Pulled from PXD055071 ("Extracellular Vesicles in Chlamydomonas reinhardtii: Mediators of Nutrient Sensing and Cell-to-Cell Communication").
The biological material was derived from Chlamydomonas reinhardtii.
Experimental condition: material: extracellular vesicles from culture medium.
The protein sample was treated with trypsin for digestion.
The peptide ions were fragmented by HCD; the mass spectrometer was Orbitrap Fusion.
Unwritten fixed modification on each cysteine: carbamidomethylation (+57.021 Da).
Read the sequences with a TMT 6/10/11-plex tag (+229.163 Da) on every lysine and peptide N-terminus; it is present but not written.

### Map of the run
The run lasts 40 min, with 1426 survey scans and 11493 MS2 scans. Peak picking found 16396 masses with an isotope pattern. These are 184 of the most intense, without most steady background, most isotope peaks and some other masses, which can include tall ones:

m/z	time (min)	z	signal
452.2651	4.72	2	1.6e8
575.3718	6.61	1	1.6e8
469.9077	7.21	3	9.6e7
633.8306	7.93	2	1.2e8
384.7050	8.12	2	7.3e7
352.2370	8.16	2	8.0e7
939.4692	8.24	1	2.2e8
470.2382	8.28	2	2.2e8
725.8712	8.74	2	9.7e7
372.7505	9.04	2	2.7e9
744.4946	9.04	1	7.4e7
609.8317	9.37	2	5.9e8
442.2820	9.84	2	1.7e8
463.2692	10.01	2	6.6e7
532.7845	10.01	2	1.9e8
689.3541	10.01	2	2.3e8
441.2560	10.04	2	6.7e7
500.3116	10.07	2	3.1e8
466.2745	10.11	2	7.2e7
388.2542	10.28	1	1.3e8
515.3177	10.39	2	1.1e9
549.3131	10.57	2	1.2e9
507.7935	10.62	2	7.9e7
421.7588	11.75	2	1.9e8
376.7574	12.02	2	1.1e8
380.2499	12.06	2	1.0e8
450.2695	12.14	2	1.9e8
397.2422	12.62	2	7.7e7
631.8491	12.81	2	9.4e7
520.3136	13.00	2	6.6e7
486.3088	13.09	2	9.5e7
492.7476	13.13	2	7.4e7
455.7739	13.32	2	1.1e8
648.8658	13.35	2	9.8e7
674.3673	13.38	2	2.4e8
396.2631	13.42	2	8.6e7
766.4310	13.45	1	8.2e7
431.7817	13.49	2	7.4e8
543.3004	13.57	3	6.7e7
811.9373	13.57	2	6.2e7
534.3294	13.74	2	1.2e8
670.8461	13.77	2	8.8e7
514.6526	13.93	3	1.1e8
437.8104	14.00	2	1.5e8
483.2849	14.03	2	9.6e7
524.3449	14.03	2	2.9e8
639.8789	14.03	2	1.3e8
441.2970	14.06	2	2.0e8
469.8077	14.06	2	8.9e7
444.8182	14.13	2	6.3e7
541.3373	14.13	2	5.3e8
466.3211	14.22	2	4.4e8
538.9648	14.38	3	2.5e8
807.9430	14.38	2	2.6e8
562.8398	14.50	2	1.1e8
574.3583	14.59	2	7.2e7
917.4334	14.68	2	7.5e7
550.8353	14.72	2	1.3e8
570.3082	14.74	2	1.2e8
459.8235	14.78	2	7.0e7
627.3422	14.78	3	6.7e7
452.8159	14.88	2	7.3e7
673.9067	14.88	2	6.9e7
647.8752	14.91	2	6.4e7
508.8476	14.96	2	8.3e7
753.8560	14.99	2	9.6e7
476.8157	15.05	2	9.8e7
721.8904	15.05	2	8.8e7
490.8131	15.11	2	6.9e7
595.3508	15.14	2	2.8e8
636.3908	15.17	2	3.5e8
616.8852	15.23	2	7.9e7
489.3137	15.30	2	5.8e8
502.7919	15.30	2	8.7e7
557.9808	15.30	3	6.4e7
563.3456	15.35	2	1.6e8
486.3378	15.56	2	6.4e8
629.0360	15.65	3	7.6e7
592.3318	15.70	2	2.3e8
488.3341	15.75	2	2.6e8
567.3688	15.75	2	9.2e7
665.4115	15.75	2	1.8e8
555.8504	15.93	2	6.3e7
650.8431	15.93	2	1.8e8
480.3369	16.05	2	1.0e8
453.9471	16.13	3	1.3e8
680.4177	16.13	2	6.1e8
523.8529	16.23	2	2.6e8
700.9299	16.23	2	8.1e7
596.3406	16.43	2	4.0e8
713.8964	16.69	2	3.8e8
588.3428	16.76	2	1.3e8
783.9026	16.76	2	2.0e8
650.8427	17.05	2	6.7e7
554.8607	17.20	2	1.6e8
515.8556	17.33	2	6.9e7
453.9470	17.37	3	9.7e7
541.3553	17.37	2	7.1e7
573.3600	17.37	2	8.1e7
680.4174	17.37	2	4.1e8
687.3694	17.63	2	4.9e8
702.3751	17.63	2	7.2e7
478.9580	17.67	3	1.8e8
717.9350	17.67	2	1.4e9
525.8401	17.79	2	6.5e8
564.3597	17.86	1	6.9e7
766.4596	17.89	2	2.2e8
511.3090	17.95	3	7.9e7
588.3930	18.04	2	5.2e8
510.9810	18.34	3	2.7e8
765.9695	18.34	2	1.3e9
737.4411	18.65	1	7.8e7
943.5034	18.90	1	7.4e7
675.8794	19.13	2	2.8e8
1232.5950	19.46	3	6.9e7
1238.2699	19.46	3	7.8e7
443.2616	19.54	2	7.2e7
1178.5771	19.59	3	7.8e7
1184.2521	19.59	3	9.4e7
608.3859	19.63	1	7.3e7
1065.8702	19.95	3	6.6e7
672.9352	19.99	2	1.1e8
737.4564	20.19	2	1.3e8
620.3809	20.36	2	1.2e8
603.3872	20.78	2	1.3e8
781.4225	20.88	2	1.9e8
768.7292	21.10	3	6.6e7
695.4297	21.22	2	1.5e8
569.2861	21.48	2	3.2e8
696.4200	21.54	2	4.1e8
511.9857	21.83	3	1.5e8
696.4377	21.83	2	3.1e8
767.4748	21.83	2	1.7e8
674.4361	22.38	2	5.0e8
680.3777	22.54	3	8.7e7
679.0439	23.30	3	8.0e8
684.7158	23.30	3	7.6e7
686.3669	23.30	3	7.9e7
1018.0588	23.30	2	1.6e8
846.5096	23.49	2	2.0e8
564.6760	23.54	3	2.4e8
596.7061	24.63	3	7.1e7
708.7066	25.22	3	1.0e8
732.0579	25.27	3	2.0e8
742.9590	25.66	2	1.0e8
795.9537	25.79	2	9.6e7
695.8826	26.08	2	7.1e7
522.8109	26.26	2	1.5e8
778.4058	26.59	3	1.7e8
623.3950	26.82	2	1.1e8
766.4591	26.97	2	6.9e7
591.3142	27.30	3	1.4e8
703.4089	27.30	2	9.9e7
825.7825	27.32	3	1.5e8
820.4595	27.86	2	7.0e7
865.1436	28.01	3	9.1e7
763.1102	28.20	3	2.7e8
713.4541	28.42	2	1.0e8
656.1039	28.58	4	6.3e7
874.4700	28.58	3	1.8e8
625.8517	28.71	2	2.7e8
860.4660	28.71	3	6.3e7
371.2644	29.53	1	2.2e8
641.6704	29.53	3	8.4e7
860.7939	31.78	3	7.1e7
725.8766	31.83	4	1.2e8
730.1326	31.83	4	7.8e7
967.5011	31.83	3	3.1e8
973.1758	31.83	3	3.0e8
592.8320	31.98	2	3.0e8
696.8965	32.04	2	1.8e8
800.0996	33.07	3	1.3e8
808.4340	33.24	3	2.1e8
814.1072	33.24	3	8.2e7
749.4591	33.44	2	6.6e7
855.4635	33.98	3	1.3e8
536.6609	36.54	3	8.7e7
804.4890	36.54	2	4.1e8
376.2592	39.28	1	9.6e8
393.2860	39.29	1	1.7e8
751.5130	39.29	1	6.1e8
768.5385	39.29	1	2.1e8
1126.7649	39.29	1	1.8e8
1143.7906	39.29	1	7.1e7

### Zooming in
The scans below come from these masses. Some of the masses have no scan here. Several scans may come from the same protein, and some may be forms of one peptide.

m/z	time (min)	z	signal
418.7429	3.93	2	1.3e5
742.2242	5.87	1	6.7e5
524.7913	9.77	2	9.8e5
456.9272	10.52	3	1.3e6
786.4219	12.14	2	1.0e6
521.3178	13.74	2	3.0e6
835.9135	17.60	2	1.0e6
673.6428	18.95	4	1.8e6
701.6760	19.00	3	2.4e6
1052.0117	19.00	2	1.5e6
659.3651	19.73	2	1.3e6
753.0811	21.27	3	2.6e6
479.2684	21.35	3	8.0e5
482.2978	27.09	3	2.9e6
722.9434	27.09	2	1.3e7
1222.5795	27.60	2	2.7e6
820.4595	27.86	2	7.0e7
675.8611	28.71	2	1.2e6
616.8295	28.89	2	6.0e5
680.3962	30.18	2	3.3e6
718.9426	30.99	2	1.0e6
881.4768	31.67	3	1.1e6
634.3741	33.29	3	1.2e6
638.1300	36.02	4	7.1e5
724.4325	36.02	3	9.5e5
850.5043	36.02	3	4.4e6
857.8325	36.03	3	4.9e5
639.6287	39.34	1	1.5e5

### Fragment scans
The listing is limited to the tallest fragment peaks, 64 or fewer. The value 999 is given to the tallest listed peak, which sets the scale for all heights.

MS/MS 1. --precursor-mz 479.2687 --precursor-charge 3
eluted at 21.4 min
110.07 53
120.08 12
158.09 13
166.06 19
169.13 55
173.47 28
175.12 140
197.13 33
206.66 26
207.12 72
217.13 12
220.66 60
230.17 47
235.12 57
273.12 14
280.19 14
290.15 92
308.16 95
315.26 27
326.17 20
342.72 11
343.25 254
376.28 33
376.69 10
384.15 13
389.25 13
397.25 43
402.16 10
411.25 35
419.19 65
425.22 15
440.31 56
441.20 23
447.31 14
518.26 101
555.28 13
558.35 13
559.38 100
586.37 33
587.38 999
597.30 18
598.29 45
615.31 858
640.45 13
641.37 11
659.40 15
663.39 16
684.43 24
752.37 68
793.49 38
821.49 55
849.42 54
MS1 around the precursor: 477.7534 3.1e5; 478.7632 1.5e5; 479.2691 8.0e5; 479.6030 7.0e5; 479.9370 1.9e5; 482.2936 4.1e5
Annotation:
175.12 → y1 +R
290.15 → y2 +D
419.19 → y3 +E
518.26 → y4 +V
615.31 → y5 +P
308.16 → y5²⁺
752.37 → y6 +H
376.69 → y6²⁺
849.42 → y7 +P
425.22 → y7²⁺
343.25 → b1 +L
440.31 → b2 +P
587.38 → b3 +F
684.43 → b4 +P
821.49 → b5 +H
411.25 → b5²⁺
158.09 → y1-NH3
273.12 → y2-NH3
402.16 → y3-NH3
597.30 → y5-H2O
598.29 → y5-NH3
315.26 → a1
559.38 → a3
793.49 → a5
169.13 → int(PV-CO)
197.13 → int(PV)
207.12 → int(PH-CO)
235.12 → int(PH)
326.17 → int(PVE)
441.20 → int(PVED)
110.07 → immonium H
120.08 → immonium F
230.17 → tag ion
Putative peptide: LPFPHPVEDR (confidence 99%)

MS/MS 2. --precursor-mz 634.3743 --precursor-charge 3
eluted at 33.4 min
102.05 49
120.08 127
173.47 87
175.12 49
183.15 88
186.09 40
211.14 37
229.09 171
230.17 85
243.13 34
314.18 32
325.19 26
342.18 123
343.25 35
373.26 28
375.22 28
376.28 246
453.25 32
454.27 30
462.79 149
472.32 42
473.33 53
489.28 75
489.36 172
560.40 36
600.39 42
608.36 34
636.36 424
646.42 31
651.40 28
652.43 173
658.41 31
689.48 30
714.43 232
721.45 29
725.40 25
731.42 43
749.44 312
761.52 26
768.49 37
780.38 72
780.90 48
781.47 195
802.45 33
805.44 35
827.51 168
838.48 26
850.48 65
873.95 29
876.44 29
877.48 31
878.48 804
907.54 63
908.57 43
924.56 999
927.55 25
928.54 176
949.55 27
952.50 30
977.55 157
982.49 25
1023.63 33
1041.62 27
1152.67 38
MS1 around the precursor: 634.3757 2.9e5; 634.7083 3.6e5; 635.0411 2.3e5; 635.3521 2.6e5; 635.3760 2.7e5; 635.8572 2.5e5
Annotation:
175.12 → y1 +R
373.26 → y3 +VV
472.32 → y4 +V
600.39 → y5 +Q
714.43 → y6 +N
827.51 → y7 +L
924.56 → y8 +P
462.79 → y8²⁺
1023.63 → y9 +V
1152.67 → y10 +E
489.28 → b3 +AST
636.36 → b4 +F
749.44 → b5 +L
878.48 → b6 +E
977.55 → b7 +V
907.54 → y8-NH3
454.27 → y8-NH3²⁺
731.42 → b5-H2O
608.36 → a4
850.48 → a6
949.55 → a7
183.15 → int(PL-CO)
211.14 → int(PL)
243.13 → int(LE)
325.19 → int(PLN)
342.18 → int(NQV)
453.25 → int(PLNQ)
102.05 → immonium E
120.08 → immonium F
230.17 → tag ion
Putative peptide: ASTFLEVPLNQVVVR (confidence 99%)

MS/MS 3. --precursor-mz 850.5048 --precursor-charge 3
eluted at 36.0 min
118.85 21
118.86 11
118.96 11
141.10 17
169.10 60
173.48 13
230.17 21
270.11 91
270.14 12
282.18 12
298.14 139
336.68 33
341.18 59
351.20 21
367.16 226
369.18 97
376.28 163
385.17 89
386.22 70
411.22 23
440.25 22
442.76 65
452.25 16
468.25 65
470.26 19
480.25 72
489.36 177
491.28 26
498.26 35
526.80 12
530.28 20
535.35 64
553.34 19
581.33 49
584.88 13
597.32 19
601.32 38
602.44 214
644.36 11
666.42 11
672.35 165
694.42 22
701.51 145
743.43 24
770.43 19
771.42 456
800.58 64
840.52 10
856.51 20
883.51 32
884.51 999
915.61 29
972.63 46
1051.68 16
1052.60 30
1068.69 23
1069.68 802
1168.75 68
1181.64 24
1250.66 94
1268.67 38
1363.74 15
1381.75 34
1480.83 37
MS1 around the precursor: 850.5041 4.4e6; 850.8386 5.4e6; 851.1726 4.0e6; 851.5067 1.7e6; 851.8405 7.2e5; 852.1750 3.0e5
Annotation:
376.28 → y1 +K
489.36 → y2 +L
602.44 → y3 +L
701.51 → y4 +V
800.58 → y5 +V
915.61 → y6 +D
972.63 → y7 +G
1069.68 → y8 +P
535.35 → y8²⁺
1168.75 → y9 +V
584.88 → y9²⁺
530.28 → b3 +DGQ
601.32 → b4 +A
672.35 → b5 +A
771.42 → b6 +V
884.51 → b7 +L
1052.60 → b9 +PA
1181.64 → b10 +E
1268.67 → b11 +S
1381.75 → b12 +L
1480.83 → b13 +V
1051.68 → y8-H2O
1250.66 → b11-H2O
1363.74 → b12-H2O
644.36 → a5
743.43 → a6
856.51 → a7
141.10 → int(PA-CO)
169.10 → int(PA)
270.11 → int(PGD)
282.18 → int(LPA)
298.14 → int(PAE)
369.18 → int(VPGD)
385.17 → int(PAES)
411.22 → int(LPAE)
468.25 → int(PGDVV)
498.26 → int(PAESL)
581.33 → int(PGDVVL)
597.32 → int(PAESLV)
230.17 → tag ion
Putative peptide: DGQAAVLPAESLVPGDVVLLK (confidence 99%)

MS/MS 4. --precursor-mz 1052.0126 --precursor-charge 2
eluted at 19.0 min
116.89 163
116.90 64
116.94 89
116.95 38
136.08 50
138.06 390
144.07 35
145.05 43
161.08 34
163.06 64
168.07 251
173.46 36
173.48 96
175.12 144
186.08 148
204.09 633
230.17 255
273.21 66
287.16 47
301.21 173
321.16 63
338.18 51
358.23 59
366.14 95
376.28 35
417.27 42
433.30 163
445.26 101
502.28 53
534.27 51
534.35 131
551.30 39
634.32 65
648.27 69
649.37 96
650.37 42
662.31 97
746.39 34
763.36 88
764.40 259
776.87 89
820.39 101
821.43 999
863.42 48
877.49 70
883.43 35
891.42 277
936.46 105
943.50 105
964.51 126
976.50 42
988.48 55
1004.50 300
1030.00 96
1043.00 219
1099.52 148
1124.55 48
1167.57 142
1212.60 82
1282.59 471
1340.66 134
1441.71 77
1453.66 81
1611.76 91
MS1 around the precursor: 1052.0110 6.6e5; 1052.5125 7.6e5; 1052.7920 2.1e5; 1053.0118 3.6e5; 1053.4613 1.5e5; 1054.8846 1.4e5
Annotation:
175.12 → y1 +R
338.18 → y2 +Y
551.30 → y4 +NV
650.37 → y5 +V
764.40 → y6 +N
821.43 → y7 +G
936.46 → y8 +N[+0.9840]
1099.52 → y9 +Y
1212.60 → y10 +L
1340.66 → y12 +GA
1441.71 → y13 +T
301.21 → b1 +A
358.23 → b2 +G
445.26 → b3 +S
502.28 → b4 +G
662.31 → b5 +C
763.36 → b6 +T
820.39 → b7 +G
891.42 → b8 +A
1004.50 → b9 +L
1167.57 → b10 +Y
1282.59 → b11 +N[+0.9840]
1453.66 → b13 +GN
321.16 → y2-NH3
534.27 → y4-NH3
273.21 → a1
417.27 → a3
634.32 → a5
863.42 → a8
1043.00 → prec-H2O²⁺
136.08 → immonium Y
230.17 → tag ion
Putative peptide: AGSGCTGALYN[+0.9840]GNVNVYR (confidence 99%)

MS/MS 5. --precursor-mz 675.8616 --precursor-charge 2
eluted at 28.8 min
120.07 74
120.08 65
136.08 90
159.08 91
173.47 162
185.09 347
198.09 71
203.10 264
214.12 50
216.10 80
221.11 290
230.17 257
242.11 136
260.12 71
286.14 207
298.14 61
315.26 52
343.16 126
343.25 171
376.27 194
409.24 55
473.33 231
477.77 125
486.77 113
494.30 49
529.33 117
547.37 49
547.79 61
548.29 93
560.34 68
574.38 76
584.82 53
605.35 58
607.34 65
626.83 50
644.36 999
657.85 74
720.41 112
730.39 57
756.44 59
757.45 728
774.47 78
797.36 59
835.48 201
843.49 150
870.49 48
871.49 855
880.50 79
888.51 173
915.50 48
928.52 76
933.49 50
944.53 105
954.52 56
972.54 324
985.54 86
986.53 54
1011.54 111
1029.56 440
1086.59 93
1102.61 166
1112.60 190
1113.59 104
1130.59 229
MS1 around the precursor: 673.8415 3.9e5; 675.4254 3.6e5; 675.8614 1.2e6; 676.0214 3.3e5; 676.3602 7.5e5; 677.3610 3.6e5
Annotation:
120.07 → y1 +T
221.11 → y2 +T
343.25 → b1 +L
529.33 → b2 +W
644.36 → b3 +D
757.45 → b4 +L
871.49 → b5 +N
972.54 → b6 +T
1029.56 → b7 +G
203.10 → y2-H2O
954.52 → b6-H2O
1011.54 → b7-H2O
1112.60 → b8-H2O
1113.59 → b8-NH3
315.26 → a1
843.49 → a5
944.53 → a6
159.08 → int(TG)
198.09 → int(NT-H2O)
216.10 → int(NT)
242.11 → int(TGT-H2O)
260.12 → int(TGT)
343.16 → int(DLN)
230.17 → tag ion
Putative peptide: LWDLNTGTTT (confidence 99%)

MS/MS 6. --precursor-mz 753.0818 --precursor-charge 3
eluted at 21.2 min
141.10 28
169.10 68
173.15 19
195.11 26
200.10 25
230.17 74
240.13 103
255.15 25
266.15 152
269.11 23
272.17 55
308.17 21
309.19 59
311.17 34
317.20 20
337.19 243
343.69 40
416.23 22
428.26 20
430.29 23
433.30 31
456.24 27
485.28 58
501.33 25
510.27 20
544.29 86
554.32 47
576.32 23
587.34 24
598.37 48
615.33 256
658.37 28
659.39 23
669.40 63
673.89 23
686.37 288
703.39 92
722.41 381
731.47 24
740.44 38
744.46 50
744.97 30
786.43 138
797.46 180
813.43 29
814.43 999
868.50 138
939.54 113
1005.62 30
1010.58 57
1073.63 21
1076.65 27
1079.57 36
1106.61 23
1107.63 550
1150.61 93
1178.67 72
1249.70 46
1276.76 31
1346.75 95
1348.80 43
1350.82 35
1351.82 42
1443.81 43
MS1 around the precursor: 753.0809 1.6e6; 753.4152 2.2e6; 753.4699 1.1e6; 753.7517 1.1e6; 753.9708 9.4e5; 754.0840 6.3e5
Annotation:
272.17 → y2 +PR
428.26 → y4 +GV
485.28 → y5 +G
598.37 → y6 +L
669.40 → y7 +A
740.44 → y8 +A
797.46 → y9 +G
868.50 → y10 +A
939.54 → y11 +A
1010.58 → y12 +A
1107.63 → y13 +P
554.32 → y13²⁺
1178.67 → y14 +A
1249.70 → y15 +A
1346.75 → y16 +P
673.89 → y16²⁺
1443.81 → y17 +P
722.41 → y17²⁺
786.43 → y18²⁺ +Q
416.23 → b2 +GE
544.29 → b4 +GA
615.33 → b5 +A
686.37 → b6 +A
814.43 → b7 +Q
1079.57 → b10 +PPA
1150.61 → b11 +A
255.15 → y2-NH3
587.34 → a5
658.37 → a6
141.10 → int(PA-CO)
169.10 → int(PA)
195.11 → int(PP)
200.10 → int(AQ)
240.13 → int(PAA)
266.15 → int(PPA)
311.17 → int(AAPA)
337.19 → int(PPAA)
230.17 → tag ion
Putative peptide: GEGAAAQPPAAPAAAGAALGGVPR (confidence 99%)

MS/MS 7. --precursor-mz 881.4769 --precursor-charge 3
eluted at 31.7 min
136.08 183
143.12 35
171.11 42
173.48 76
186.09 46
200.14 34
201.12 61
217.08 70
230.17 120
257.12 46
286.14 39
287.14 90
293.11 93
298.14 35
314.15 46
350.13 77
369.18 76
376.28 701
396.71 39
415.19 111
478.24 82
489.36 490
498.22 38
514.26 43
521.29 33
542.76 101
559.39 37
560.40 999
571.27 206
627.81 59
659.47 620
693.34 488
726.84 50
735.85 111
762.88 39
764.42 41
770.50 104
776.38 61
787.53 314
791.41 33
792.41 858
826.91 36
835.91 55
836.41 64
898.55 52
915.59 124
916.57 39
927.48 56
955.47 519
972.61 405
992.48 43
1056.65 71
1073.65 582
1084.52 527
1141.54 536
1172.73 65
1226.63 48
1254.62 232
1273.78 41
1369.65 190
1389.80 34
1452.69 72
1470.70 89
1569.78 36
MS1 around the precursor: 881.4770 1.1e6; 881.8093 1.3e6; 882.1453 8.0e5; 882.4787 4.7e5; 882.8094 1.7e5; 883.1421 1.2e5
Annotation:
376.28 → y1 +K
489.36 → y2 +I
560.40 → y3 +A
659.47 → y4 +V
787.53 → y5 +Q
915.59 → y6 +Q
972.61 → y7 +G
1073.65 → y8 +T
1172.73 → y9 +V
1273.78 → y10 +T
521.29 → b3 +GSF
693.34 → b5 +GD
792.41 → b6 +V
955.47 → b7 +Y
1084.52 → b8 +E
1141.54 → b9 +G
1254.62 → b10 +L
1369.65 → b11 +D
1470.70 → b12 +T
770.50 → y5-NH3
898.55 → y6-NH3
1452.69 → b12-H2O
927.48 → a7
1226.63 → a10
143.12 → int(GL-CO)
171.11 → int(GL)
186.09 → int(GQ)
201.12 → int(TV)
217.08 → int(DT)
257.12 → int(QQ)
286.14 → int(GLD)
287.14 → int(TGQ)
293.11 → int(YE)
314.15 → int(GQQ)
350.13 → int(YEG)
415.19 → int(TGQQ)
136.08 → immonium Y
230.17 → tag ion
Putative peptide: GSFGDVYEGLDTVTGQQVAIK (confidence 99%)

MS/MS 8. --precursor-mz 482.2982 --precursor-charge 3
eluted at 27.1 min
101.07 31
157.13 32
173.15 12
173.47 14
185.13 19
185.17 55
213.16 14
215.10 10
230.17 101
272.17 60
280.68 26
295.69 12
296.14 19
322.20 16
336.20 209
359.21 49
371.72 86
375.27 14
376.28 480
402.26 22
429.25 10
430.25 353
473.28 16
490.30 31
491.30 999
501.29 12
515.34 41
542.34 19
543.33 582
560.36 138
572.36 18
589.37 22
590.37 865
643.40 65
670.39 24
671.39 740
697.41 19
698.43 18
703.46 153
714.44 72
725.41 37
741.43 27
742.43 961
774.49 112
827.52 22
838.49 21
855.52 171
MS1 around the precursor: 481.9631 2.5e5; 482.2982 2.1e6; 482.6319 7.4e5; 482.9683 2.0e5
Annotation:
376.28 → y1 +K
491.30 → y2 +D
590.37 → y3 +V
295.69 → y3²⁺
703.46 → y4 +L
774.49 → y5 +A
359.21 → b1 +E
430.25 → b2 +A
543.33 → b3 +L
671.39 → b4 +Q
742.43 → b5 +A
855.52 → b6 +L
572.36 → y3-H2O
725.41 → b5-NH3
838.49 → b6-NH3
402.26 → a2
515.34 → a3
643.40 → a4
714.44 → a5
827.52 → a6
157.13 → int(AL-CO)
185.13 → int(AL)
185.17 → int(LV-CO)
213.16 → int(LV)
215.10 → int(VD)
101.07 → immonium Q
230.17 → tag ion
Putative peptide: EALQALVDK (confidence 99%)

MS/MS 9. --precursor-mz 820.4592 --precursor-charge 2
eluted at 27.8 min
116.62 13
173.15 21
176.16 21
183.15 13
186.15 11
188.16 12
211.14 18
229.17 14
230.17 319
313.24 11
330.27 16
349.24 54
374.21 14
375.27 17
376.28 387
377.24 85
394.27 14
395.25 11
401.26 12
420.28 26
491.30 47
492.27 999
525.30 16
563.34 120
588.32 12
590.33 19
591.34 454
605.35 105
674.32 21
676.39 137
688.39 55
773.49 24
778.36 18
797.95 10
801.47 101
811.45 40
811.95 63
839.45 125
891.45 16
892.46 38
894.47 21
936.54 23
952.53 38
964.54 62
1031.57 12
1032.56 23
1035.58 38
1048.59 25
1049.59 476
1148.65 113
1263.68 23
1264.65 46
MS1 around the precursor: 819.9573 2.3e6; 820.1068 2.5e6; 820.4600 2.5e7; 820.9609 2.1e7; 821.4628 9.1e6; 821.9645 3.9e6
Annotation: -
Putative peptide: unassigned

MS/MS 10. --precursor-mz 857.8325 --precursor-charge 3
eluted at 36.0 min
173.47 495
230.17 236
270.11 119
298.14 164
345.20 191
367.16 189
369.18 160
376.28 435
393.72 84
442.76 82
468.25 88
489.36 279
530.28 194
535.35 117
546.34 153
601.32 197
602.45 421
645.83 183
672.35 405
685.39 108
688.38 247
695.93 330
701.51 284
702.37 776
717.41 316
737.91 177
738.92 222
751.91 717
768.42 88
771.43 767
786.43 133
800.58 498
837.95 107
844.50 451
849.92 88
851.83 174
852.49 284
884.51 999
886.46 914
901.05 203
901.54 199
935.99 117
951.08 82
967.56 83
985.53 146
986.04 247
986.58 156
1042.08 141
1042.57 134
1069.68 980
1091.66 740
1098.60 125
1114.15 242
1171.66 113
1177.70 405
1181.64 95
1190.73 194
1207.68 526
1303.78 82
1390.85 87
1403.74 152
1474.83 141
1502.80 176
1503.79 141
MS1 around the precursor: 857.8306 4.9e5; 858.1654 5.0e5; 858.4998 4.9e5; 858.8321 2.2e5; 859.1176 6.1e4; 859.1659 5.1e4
Annotation: -
Putative peptide: unassigned

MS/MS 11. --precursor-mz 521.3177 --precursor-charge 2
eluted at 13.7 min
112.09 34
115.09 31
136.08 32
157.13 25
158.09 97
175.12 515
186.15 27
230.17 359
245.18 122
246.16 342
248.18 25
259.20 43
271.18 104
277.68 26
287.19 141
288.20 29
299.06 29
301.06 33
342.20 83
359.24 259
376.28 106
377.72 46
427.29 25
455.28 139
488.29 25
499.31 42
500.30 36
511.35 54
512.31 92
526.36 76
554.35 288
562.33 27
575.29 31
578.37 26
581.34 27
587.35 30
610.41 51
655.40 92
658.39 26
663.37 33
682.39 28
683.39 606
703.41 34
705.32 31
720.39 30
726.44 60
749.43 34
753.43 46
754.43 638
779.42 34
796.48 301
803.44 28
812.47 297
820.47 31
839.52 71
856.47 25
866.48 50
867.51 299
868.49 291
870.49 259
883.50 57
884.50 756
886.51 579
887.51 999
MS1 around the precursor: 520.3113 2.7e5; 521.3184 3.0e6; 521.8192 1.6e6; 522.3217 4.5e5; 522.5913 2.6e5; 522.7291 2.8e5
Annotation:
175.12 → y1 +R
288.20 → y2 +L
359.24 → y3 +A
488.29 → y4 +E
587.35 → y5 +V
658.39 → y6 +A
287.19 → b1 +G
455.28 → b3 +PA
554.35 → b4 +V
683.39 → b5 +E
754.43 → b6 +A
867.51 → b7 +L
158.09 → y1-NH3
271.18 → y2-NH3
259.20 → a1
427.29 → a3
526.36 → a4
655.40 → a5
726.44 → a6
839.52 → a7
512.31 → prec-H2O²⁺
112.09 → immonium R-NH3
230.17 → tag ion
Putative peptide: GPAVEALR (confidence 99%)

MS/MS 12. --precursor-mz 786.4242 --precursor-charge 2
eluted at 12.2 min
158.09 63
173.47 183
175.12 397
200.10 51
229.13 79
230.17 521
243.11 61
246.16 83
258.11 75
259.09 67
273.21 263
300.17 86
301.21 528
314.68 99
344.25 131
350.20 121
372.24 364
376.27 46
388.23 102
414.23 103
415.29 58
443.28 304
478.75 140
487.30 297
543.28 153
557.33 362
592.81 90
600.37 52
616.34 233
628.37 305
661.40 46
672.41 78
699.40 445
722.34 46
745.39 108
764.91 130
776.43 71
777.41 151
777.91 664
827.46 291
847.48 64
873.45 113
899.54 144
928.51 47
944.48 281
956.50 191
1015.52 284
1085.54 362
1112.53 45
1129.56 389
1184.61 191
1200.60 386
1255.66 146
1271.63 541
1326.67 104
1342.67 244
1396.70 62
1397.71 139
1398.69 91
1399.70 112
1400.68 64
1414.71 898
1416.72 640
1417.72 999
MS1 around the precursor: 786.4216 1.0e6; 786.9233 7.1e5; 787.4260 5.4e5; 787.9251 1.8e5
Annotation:
175.12 → y1 +R
246.16 → y2 +A
388.23 → y4 +AA
487.30 → y5 +V
616.34 → y6 +E
745.39 → y7 +E
873.45 → y8 +Q
944.48 → y9 +A
1015.52 → y10 +A
1129.56 → y11 +N
1200.60 → y12 +A
1271.63 → y13 +A
301.21 → b1 +A
372.24 → b2 +A
443.28 → b3 +A
557.33 → b4 +N
628.37 → b5 +A
699.40 → b6 +A
827.46 → b7 +Q
956.50 → b8 +E
1085.54 → b9 +E
1184.61 → b10 +V
1255.66 → b11 +A
158.09 → y1-NH3
229.13 → y2-NH3
300.17 → y3-NH3
1112.53 → y11-NH3
273.21 → a1
344.25 → a2
415.29 → a3
600.37 → a5
928.51 → a8
777.41 → prec-H2O²⁺
777.91 → prec-NH3²⁺
200.10 → int(AQ)
258.11 → int(QE)
259.09 → int(EE)
230.17 → tag ion
Putative peptide: AAANAAQEEVAAAR (confidence 99%)

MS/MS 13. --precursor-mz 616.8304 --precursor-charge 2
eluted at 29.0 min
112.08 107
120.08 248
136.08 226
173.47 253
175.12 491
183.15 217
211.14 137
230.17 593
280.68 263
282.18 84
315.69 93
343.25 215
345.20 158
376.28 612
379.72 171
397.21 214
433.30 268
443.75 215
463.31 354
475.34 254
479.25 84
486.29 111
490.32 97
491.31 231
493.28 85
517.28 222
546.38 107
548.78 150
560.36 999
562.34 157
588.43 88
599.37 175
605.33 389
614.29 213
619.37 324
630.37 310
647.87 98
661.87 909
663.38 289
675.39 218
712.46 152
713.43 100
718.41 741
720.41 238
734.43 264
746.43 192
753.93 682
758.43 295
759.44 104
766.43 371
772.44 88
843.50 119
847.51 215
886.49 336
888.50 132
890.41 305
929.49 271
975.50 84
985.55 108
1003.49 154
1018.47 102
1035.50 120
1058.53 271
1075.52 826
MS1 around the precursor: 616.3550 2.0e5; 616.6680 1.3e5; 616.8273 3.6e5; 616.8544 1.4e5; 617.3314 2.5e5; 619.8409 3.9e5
Annotation:
175.12 → y1 +R
614.29 → y4 +FYE
890.41 → y6 +FE
343.25 → b1 +L
490.32 → b2 +F
619.37 → b3 +E
766.43 → b4 +F
929.49 → b5 +Y
1058.53 → b6 +E
120.08 → immonium F
136.08 → immonium Y
230.17 → tag ion
Putative peptide: LFEFYER (confidence 95%)

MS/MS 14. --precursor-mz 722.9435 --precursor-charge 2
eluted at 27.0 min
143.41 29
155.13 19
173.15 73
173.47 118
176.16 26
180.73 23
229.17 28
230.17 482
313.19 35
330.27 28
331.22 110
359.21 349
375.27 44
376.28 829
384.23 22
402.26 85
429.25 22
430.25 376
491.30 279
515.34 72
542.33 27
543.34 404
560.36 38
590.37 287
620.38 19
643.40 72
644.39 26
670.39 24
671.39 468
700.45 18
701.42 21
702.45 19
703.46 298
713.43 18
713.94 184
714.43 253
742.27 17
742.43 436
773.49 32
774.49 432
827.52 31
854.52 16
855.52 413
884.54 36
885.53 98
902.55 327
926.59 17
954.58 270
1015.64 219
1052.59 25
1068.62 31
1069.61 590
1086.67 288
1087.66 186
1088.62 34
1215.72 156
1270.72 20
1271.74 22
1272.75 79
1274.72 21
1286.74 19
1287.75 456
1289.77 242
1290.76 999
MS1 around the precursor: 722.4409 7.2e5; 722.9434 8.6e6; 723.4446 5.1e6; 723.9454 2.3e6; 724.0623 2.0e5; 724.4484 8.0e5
The same neutral mass as scan 8, at another charge and at about the same time. Shared peaks include that scan's b4, b5, b6, y1, y2, y3, y4 and y5.
Annotation:
376.28 → y1 +K
491.30 → y2 +D
590.37 → y3 +V
703.46 → y4 +L
774.49 → y5 +A
902.55 → y6 +Q
1015.64 → y7 +L
1086.67 → y8 +A
359.21 → b1 +E
430.25 → b2 +A
543.34 → b3 +L
671.39 → b4 +Q
742.43 → b5 +A
855.52 → b6 +L
954.58 → b7 +V
1069.61 → b8 +D
884.54 → y6-H2O
885.53 → y6-NH3
1052.59 → b8-NH3
331.22 → a1
402.26 → a2
515.34 → a3
643.40 → a4
827.52 → a6
926.59 → a7
713.94 → prec-H2O²⁺
714.43 → prec-NH3²⁺
313.19 → int(ALQ)
384.23 → int(ALQA)
230.17 → tag ion
Putative peptide: EALQALVDK (confidence 99%)

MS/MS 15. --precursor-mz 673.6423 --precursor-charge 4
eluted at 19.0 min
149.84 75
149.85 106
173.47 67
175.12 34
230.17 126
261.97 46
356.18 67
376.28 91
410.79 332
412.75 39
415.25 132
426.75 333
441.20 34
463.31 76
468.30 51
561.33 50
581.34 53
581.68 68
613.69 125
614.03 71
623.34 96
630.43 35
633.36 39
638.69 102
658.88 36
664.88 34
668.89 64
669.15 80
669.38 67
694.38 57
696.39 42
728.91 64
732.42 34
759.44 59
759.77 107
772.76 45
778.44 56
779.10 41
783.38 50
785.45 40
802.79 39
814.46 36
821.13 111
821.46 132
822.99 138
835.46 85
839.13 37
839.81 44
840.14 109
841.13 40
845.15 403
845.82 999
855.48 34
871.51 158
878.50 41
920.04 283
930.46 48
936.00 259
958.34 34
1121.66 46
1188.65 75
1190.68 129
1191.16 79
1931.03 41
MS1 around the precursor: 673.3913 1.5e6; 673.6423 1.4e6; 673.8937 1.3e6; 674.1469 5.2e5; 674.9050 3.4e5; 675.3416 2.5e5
Annotation:
376.28 → y1 +K
410.79 → y3²⁺ +SK
468.30 → y4²⁺ +D
1121.66 → y6 +GE
561.33 → y6²⁺
822.99 → y11²⁺
871.51 → y12²⁺ +P
581.34 → y12³⁺
920.04 → y13²⁺ +P
613.69 → y13³⁺
759.44 → y17³⁺
415.25 → b3 +GGA
696.39 → b6 +PPS
426.75 → b7²⁺ +R
728.91 → b13²⁺
785.45 → b14²⁺ +L
878.50 → b16²⁺ +GE
936.00 → b17²⁺ +D
814.46 → y11-NH3²⁺
835.46 → b7-NH3
668.89 → prec-H2O⁴⁺
669.15 → prec-NH3⁴⁺
230.17 → tag ion
581.68 → y12³⁺ M+1
759.77 → y17³⁺ M+1
Putative peptide: GGAPPSRPPPAEILGEDSKK selected as M+1 (confidence 98%)

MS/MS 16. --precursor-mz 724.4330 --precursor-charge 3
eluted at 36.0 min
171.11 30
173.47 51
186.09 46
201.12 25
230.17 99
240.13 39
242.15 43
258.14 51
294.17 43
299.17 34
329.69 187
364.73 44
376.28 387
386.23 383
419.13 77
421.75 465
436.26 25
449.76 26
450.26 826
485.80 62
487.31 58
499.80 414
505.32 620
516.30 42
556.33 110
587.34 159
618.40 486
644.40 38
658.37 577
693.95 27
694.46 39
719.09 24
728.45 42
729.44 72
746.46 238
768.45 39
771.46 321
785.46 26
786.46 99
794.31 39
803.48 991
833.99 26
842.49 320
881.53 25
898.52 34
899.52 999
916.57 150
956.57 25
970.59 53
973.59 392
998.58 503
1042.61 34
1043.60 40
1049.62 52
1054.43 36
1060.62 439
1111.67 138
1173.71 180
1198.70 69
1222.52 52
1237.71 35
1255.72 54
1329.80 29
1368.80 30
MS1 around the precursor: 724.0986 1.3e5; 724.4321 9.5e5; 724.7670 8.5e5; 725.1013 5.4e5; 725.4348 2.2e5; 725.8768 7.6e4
Annotation:
376.28 → y1 +K
505.32 → y2 +E
618.40 → y3 +L
746.46 → y4 +Q
803.48 → y5 +G
916.57 → y6 +L
973.59 → y7 +G
1060.62 → y8 +S
1173.71 → y9 +L
1329.80 → y11 +GV
516.30 → b3 +ASQ
587.34 → b4 +A
658.37 → b5 +A
771.46 → b6 +L
842.49 → b7 +A
899.52 → b8 +G
998.58 → b9 +V
1111.67 → b10 +L
1198.70 → b11 +S
1255.72 → b12 +G
1368.80 → b13 +L
487.31 → y2-H2O
728.45 → y4-H2O
729.44 → y4-NH3
364.73 → y4-H2O²⁺
786.46 → y5-NH3
956.57 → y7-NH3
1042.61 → y8-H2O
1237.71 → b12-H2O
970.59 → a9
171.11 → int(GL)
186.09 → int(GQ)
201.12 → int(LS)
240.13 → int(LSG-H2O)
242.15 → int(QL)
258.14 → int(LSG)
299.17 → int(LGQ)
230.17 → tag ion
1043.60 → y8-H2O M+1
Putative peptide: ASQAALAGVLSGLGQLEK (confidence 99%)

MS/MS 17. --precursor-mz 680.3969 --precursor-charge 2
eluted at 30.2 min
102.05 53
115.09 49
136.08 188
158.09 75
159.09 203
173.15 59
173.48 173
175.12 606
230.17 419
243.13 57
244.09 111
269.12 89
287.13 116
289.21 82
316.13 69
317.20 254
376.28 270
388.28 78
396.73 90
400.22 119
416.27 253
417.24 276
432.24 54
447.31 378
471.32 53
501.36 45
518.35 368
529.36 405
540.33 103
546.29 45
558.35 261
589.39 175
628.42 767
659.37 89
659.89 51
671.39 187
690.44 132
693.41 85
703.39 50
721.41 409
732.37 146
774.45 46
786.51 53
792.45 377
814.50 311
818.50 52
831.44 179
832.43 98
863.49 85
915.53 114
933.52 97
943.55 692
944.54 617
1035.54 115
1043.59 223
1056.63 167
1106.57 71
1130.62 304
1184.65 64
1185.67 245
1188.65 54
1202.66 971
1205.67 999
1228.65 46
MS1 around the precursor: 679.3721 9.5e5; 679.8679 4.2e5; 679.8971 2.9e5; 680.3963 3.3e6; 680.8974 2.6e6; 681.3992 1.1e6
Annotation:
175.12 → y1 +R
417.24 → y3 +LE
546.29 → y4 +E
732.37 → y5 +W
831.44 → y6 +V
1043.59 → y8 +VL
317.20 → b1 +S
416.27 → b2 +V
529.36 → b3 +L
628.42 → b4 +V
814.50 → b5 +W
943.55 → b6 +E
1056.63 → b7 +L
1185.67 → b8 +E
158.09 → y1-NH3
287.13 → y2-NH3
400.22 → y3-NH3
289.21 → a1
388.28 → a2
501.36 → a3
786.51 → a5
671.39 → prec-H2O²⁺
243.13 → int(EL)
316.13 → int(WE)
102.05 → immonium E
159.09 → immonium W
230.17 → tag ion
Putative peptide: SVLVWELER (confidence 99%)

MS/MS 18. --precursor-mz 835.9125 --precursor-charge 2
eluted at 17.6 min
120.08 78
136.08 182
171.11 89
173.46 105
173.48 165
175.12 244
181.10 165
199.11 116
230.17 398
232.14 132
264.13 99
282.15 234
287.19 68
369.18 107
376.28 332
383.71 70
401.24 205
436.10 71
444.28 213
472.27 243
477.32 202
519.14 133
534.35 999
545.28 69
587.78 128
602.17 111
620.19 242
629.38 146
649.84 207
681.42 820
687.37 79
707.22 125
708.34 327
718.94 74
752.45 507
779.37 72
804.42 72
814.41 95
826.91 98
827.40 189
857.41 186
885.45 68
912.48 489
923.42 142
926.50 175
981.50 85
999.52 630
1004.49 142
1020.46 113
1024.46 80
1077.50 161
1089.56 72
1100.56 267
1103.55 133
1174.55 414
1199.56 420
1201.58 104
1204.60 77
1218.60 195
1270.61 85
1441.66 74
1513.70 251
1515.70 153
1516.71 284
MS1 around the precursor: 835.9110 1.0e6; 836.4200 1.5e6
Annotation:
175.12 → y1 +R
814.41 → y6
885.45 → y7 +A
1199.56 → y10 +PGC
1270.61 → y11 +A
287.19 → b1 +G
401.24 → b2 +N
472.27 → b3 +A
857.41 → b7
1004.49 → b8 +F
1103.55 → b9 +V
1204.60 → b10 +T
444.28 → a3
826.91 → prec-H2O²⁺
827.40 → prec-NH3²⁺
120.08 → immonium F
136.08 → immonium Y
230.17 → tag ion
Putative peptide: GNAPGCAFVTYER (confidence 99%)

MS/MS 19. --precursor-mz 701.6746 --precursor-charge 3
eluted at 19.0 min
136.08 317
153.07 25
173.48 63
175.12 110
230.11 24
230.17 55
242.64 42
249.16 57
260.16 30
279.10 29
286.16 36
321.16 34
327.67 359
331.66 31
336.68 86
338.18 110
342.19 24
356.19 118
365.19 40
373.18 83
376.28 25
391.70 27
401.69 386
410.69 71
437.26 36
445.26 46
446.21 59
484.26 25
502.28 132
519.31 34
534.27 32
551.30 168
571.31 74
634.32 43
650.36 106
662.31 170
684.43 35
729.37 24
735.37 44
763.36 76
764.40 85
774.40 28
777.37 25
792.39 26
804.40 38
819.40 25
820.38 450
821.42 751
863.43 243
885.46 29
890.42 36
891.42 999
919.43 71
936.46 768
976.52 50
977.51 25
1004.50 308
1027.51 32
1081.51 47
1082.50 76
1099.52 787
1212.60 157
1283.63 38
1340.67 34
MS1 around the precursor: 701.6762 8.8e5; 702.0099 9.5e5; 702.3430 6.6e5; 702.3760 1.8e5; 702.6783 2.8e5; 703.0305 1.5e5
Same neutral mass as scan 4, in a different charge state and at about the same time. Recurring here: scan 4's y4, y5, y6, y7, y8, y9, y10 and y12.
Annotation:
175.12 → y1 +R
338.18 → y2 +Y
551.30 → y4 +NV
650.36 → y5 +V
764.40 → y6 +N
821.42 → y7 +G
936.46 → y8 +N[+0.9840]
1099.52 → y9 +Y
1212.60 → y10 +L
1283.63 → y11 +A
1340.67 → y12 +G
445.26 → b3 +AGS
502.28 → b4 +G
662.31 → b5 +C
763.36 → b6 +T
820.38 → b7 +G
891.42 → b8 +A
1004.50 → b9 +L
321.16 → y2-NH3
534.27 → y4-NH3
804.40 → y7-NH3
919.43 → y8-NH3
1082.50 → y9-NH3
634.32 → a5
735.37 → a6
792.39 → a7
863.43 → a8
976.52 → a9
230.11 → int(TGA)
279.10 → int(YN[+0.9840])
136.08 → immonium Y
230.17 → tag ion
Putative peptide: AGSGCTGALYN[+0.9840]GNVNVYR (confidence 99%)

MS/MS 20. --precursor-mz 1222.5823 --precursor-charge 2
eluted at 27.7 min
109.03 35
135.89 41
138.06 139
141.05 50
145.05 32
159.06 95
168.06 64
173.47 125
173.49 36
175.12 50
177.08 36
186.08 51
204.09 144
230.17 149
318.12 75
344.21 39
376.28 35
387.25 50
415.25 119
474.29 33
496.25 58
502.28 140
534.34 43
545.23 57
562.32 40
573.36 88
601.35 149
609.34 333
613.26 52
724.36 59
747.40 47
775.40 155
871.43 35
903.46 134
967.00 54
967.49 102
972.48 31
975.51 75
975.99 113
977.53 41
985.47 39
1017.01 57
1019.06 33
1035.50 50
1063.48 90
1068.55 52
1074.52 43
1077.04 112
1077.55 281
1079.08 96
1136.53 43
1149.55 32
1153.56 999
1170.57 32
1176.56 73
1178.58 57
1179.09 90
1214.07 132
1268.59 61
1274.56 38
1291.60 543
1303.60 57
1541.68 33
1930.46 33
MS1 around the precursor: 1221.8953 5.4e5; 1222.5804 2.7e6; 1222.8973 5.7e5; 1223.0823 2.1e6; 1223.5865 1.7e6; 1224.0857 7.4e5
Annotation: -
Putative peptide: unidentified

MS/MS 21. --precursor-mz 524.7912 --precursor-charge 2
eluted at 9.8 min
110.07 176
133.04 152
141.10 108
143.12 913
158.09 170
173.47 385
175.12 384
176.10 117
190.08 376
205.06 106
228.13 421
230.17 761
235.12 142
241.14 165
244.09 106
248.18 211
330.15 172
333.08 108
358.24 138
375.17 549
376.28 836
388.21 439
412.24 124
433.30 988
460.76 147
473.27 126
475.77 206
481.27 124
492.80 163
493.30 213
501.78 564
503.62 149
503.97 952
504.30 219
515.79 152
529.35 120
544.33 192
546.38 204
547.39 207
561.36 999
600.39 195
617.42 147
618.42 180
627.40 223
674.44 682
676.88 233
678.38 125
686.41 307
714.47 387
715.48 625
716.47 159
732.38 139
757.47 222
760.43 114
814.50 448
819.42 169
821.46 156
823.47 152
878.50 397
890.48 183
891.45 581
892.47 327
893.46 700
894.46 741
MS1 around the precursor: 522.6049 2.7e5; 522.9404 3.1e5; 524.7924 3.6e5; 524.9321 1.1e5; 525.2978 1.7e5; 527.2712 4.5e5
Annotation:
175.12 → y1 +R
732.38 → y7
529.35 → b3 +SLV
600.39 → b4 +A
760.43 → b5 +C
158.09 → y1-NH3
515.79 → prec-H2O²⁺
133.04 → immonium C(cam)
230.17 → tag ion
Putative peptide: SLVACGGR (confidence 80%)

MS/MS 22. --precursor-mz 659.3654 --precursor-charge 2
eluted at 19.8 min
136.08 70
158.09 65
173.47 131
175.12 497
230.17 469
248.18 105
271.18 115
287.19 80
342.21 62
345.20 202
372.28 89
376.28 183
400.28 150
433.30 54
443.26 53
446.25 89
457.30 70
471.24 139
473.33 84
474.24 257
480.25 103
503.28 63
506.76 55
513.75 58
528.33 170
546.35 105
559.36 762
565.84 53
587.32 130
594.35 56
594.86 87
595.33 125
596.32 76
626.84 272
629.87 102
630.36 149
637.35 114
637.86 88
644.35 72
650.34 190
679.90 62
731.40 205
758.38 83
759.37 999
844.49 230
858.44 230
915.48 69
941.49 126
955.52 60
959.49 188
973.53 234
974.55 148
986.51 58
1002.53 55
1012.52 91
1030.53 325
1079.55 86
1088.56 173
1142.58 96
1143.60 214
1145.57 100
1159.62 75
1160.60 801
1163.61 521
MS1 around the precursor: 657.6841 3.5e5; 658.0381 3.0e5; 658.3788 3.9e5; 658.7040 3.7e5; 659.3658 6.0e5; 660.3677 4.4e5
Annotation:
175.12 → y1 +R
559.36 → y5
731.40 → y7 +GD
844.49 → y8 +I
973.53 → y9 +E
345.20 → b1 +D
474.24 → b2 +E
587.32 → b3 +I
644.35 → b4 +G
759.37 → b5 +D
858.44 → b6 +V
959.49 → b7 +T
1030.53 → b8 +A
1143.60 → b9 +L
158.09 → y1-NH3
271.18 → y2-NH3
342.21 → y3-NH3
443.26 → y4-NH3
955.52 → y9-H2O
941.49 → b7-H2O
1012.52 → b8-H2O
446.25 → a2
1002.53 → a8
230.17 → tag ion
Putative peptide: DEIGDVTALR (confidence 99%)

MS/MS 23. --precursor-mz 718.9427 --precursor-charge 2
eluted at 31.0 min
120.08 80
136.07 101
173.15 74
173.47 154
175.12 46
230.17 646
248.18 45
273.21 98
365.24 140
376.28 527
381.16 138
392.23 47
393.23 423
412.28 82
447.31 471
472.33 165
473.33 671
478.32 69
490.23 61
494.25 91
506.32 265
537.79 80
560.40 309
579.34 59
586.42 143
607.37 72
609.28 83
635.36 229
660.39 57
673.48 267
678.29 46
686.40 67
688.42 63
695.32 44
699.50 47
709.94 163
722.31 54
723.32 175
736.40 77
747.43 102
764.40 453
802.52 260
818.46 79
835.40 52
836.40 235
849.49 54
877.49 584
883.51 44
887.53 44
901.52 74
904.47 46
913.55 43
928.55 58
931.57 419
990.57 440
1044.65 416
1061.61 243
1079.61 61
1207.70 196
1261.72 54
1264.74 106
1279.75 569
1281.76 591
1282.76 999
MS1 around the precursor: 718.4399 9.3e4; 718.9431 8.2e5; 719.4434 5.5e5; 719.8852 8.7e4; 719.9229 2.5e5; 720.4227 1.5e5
Annotation:
376.28 → y1 +K
447.31 → y2 +A
560.40 → y3 +I
673.48 → y4 +L
802.52 → y5 +E
931.57 → y6 +E
1044.65 → y7 +I
393.23 → b1 +Y
506.32 → b2 +I
635.36 → b3 +E
764.40 → b4 +E
877.49 → b5 +L
990.57 → b6 +I
1061.61 → b7 +A
913.55 → y6-H2O
365.24 → a1
478.32 → a2
607.37 → a3
849.49 → a5
709.94 → prec-H2O²⁺
136.07 → immonium Y
230.17 → tag ion
Putative peptide: YIEELIAK (confidence 99%)

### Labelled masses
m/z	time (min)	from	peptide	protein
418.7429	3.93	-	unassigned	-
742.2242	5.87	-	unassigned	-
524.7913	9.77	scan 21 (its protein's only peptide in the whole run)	SLVACGGR (uncertain)	ADP-ribosylhydrolase ARH3 (A0A2K3DNZ9), if the peptide is right (rests on one peptide)
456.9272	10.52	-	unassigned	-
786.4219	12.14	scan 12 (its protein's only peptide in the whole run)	AAANAAQEEVAAAR	Uncharacterized protein (A0A2K3D4C3) (rests on one peptide)
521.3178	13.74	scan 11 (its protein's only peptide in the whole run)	GPAVEALR	Uncharacterized protein (A0A2K3CVB0) (rests on one peptide)
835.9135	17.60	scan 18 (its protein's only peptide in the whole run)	GNAPGCAFVTYER	RRM domain-containing protein (A0A2K3DXG9) (rests on one peptide)
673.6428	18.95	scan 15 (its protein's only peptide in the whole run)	GGAPPSRPPPAEILGEDSKK selected as M+1	IFT43 (rests on one peptide)
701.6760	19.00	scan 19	AGSGCTGALYN[+0.9840]GNVNVYR	Uncharacterized protein (A8ILD5)
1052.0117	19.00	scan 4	AGSGCTGALYN[+0.9840]GNVNVYR	Uncharacterized protein (A8ILD5)
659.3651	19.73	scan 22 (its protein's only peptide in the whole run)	DEIGDVTALR	CRAL-TRIO domain-containing protein (A0A2K3DL03) (rests on one peptide)
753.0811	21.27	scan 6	GEGAAAQPPAAPAAAGAALGGVPR	non-specific serine/threonine protein kinase (A0A2K3D6M8)
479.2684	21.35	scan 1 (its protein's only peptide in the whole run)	LPFPHPVEDR	DUF2470 domain-containing protein (A8I247) (rests on one peptide)
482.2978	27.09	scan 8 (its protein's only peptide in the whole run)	EALQALVDK	argininosuccinate synthase (A8J506) (rests on one peptide)
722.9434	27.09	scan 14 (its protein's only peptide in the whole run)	EALQALVDK	argininosuccinate synthase (A8J506) (rests on one peptide)
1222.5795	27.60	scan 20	unassigned	-
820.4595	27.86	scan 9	unassigned	-
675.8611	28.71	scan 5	LWDLNTGTTT	GBLP
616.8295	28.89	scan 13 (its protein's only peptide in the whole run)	LFEFYER	NADH dehydrogenase subunit 7 (Q6V9A8) (rests on one peptide)
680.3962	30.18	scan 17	SVLVWELER	GBLP
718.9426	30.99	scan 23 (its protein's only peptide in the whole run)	YIEELIAK	palmitoyl-protein hydrolase (A0A2K3DWL6) (rests on one peptide)
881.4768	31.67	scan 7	GSFGDVYEGLDTVTGQQVAIK	non-specific serine/threonine protein kinase (A0A2K3D6M8)
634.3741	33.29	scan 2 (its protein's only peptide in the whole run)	ASTFLEVPLNQVVVR	Uncharacterized protein (A0A2K3DD56) (rests on one peptide)
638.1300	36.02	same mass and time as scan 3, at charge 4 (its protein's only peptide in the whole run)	DGQAAVLPAESLVPGDVVLLK	Sodium/potassium exporting P-type ATPase 1 (A0A2K3DFK1) (rests on one peptide)
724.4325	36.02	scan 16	ASQAALAGVLSGLGQLEK	non-specific serine/threonine protein kinase (A0A2K3D6M8)
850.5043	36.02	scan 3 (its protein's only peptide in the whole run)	DGQAAVLPAESLVPGDVVLLK	Sodium/potassium exporting P-type ATPase 1 (A0A2K3DFK1) (rests on one peptide)
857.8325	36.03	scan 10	unassigned	-
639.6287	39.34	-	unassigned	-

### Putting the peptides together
- Scans 5 and 17: 2 peptides of Small ribosomal subunit protein RACK1 (GBLP, P25387). These scans cover residues 40-48 and 90-99 of its 318 residues.
- Scans 6, 7 and 16: 3 peptides of non-specific serine/threonine protein kinase (CHLRE_12g544400v5, A0A2K3D6M8). These scans cover residues 18-38, 769-786 and 841-864 of its 919 residues.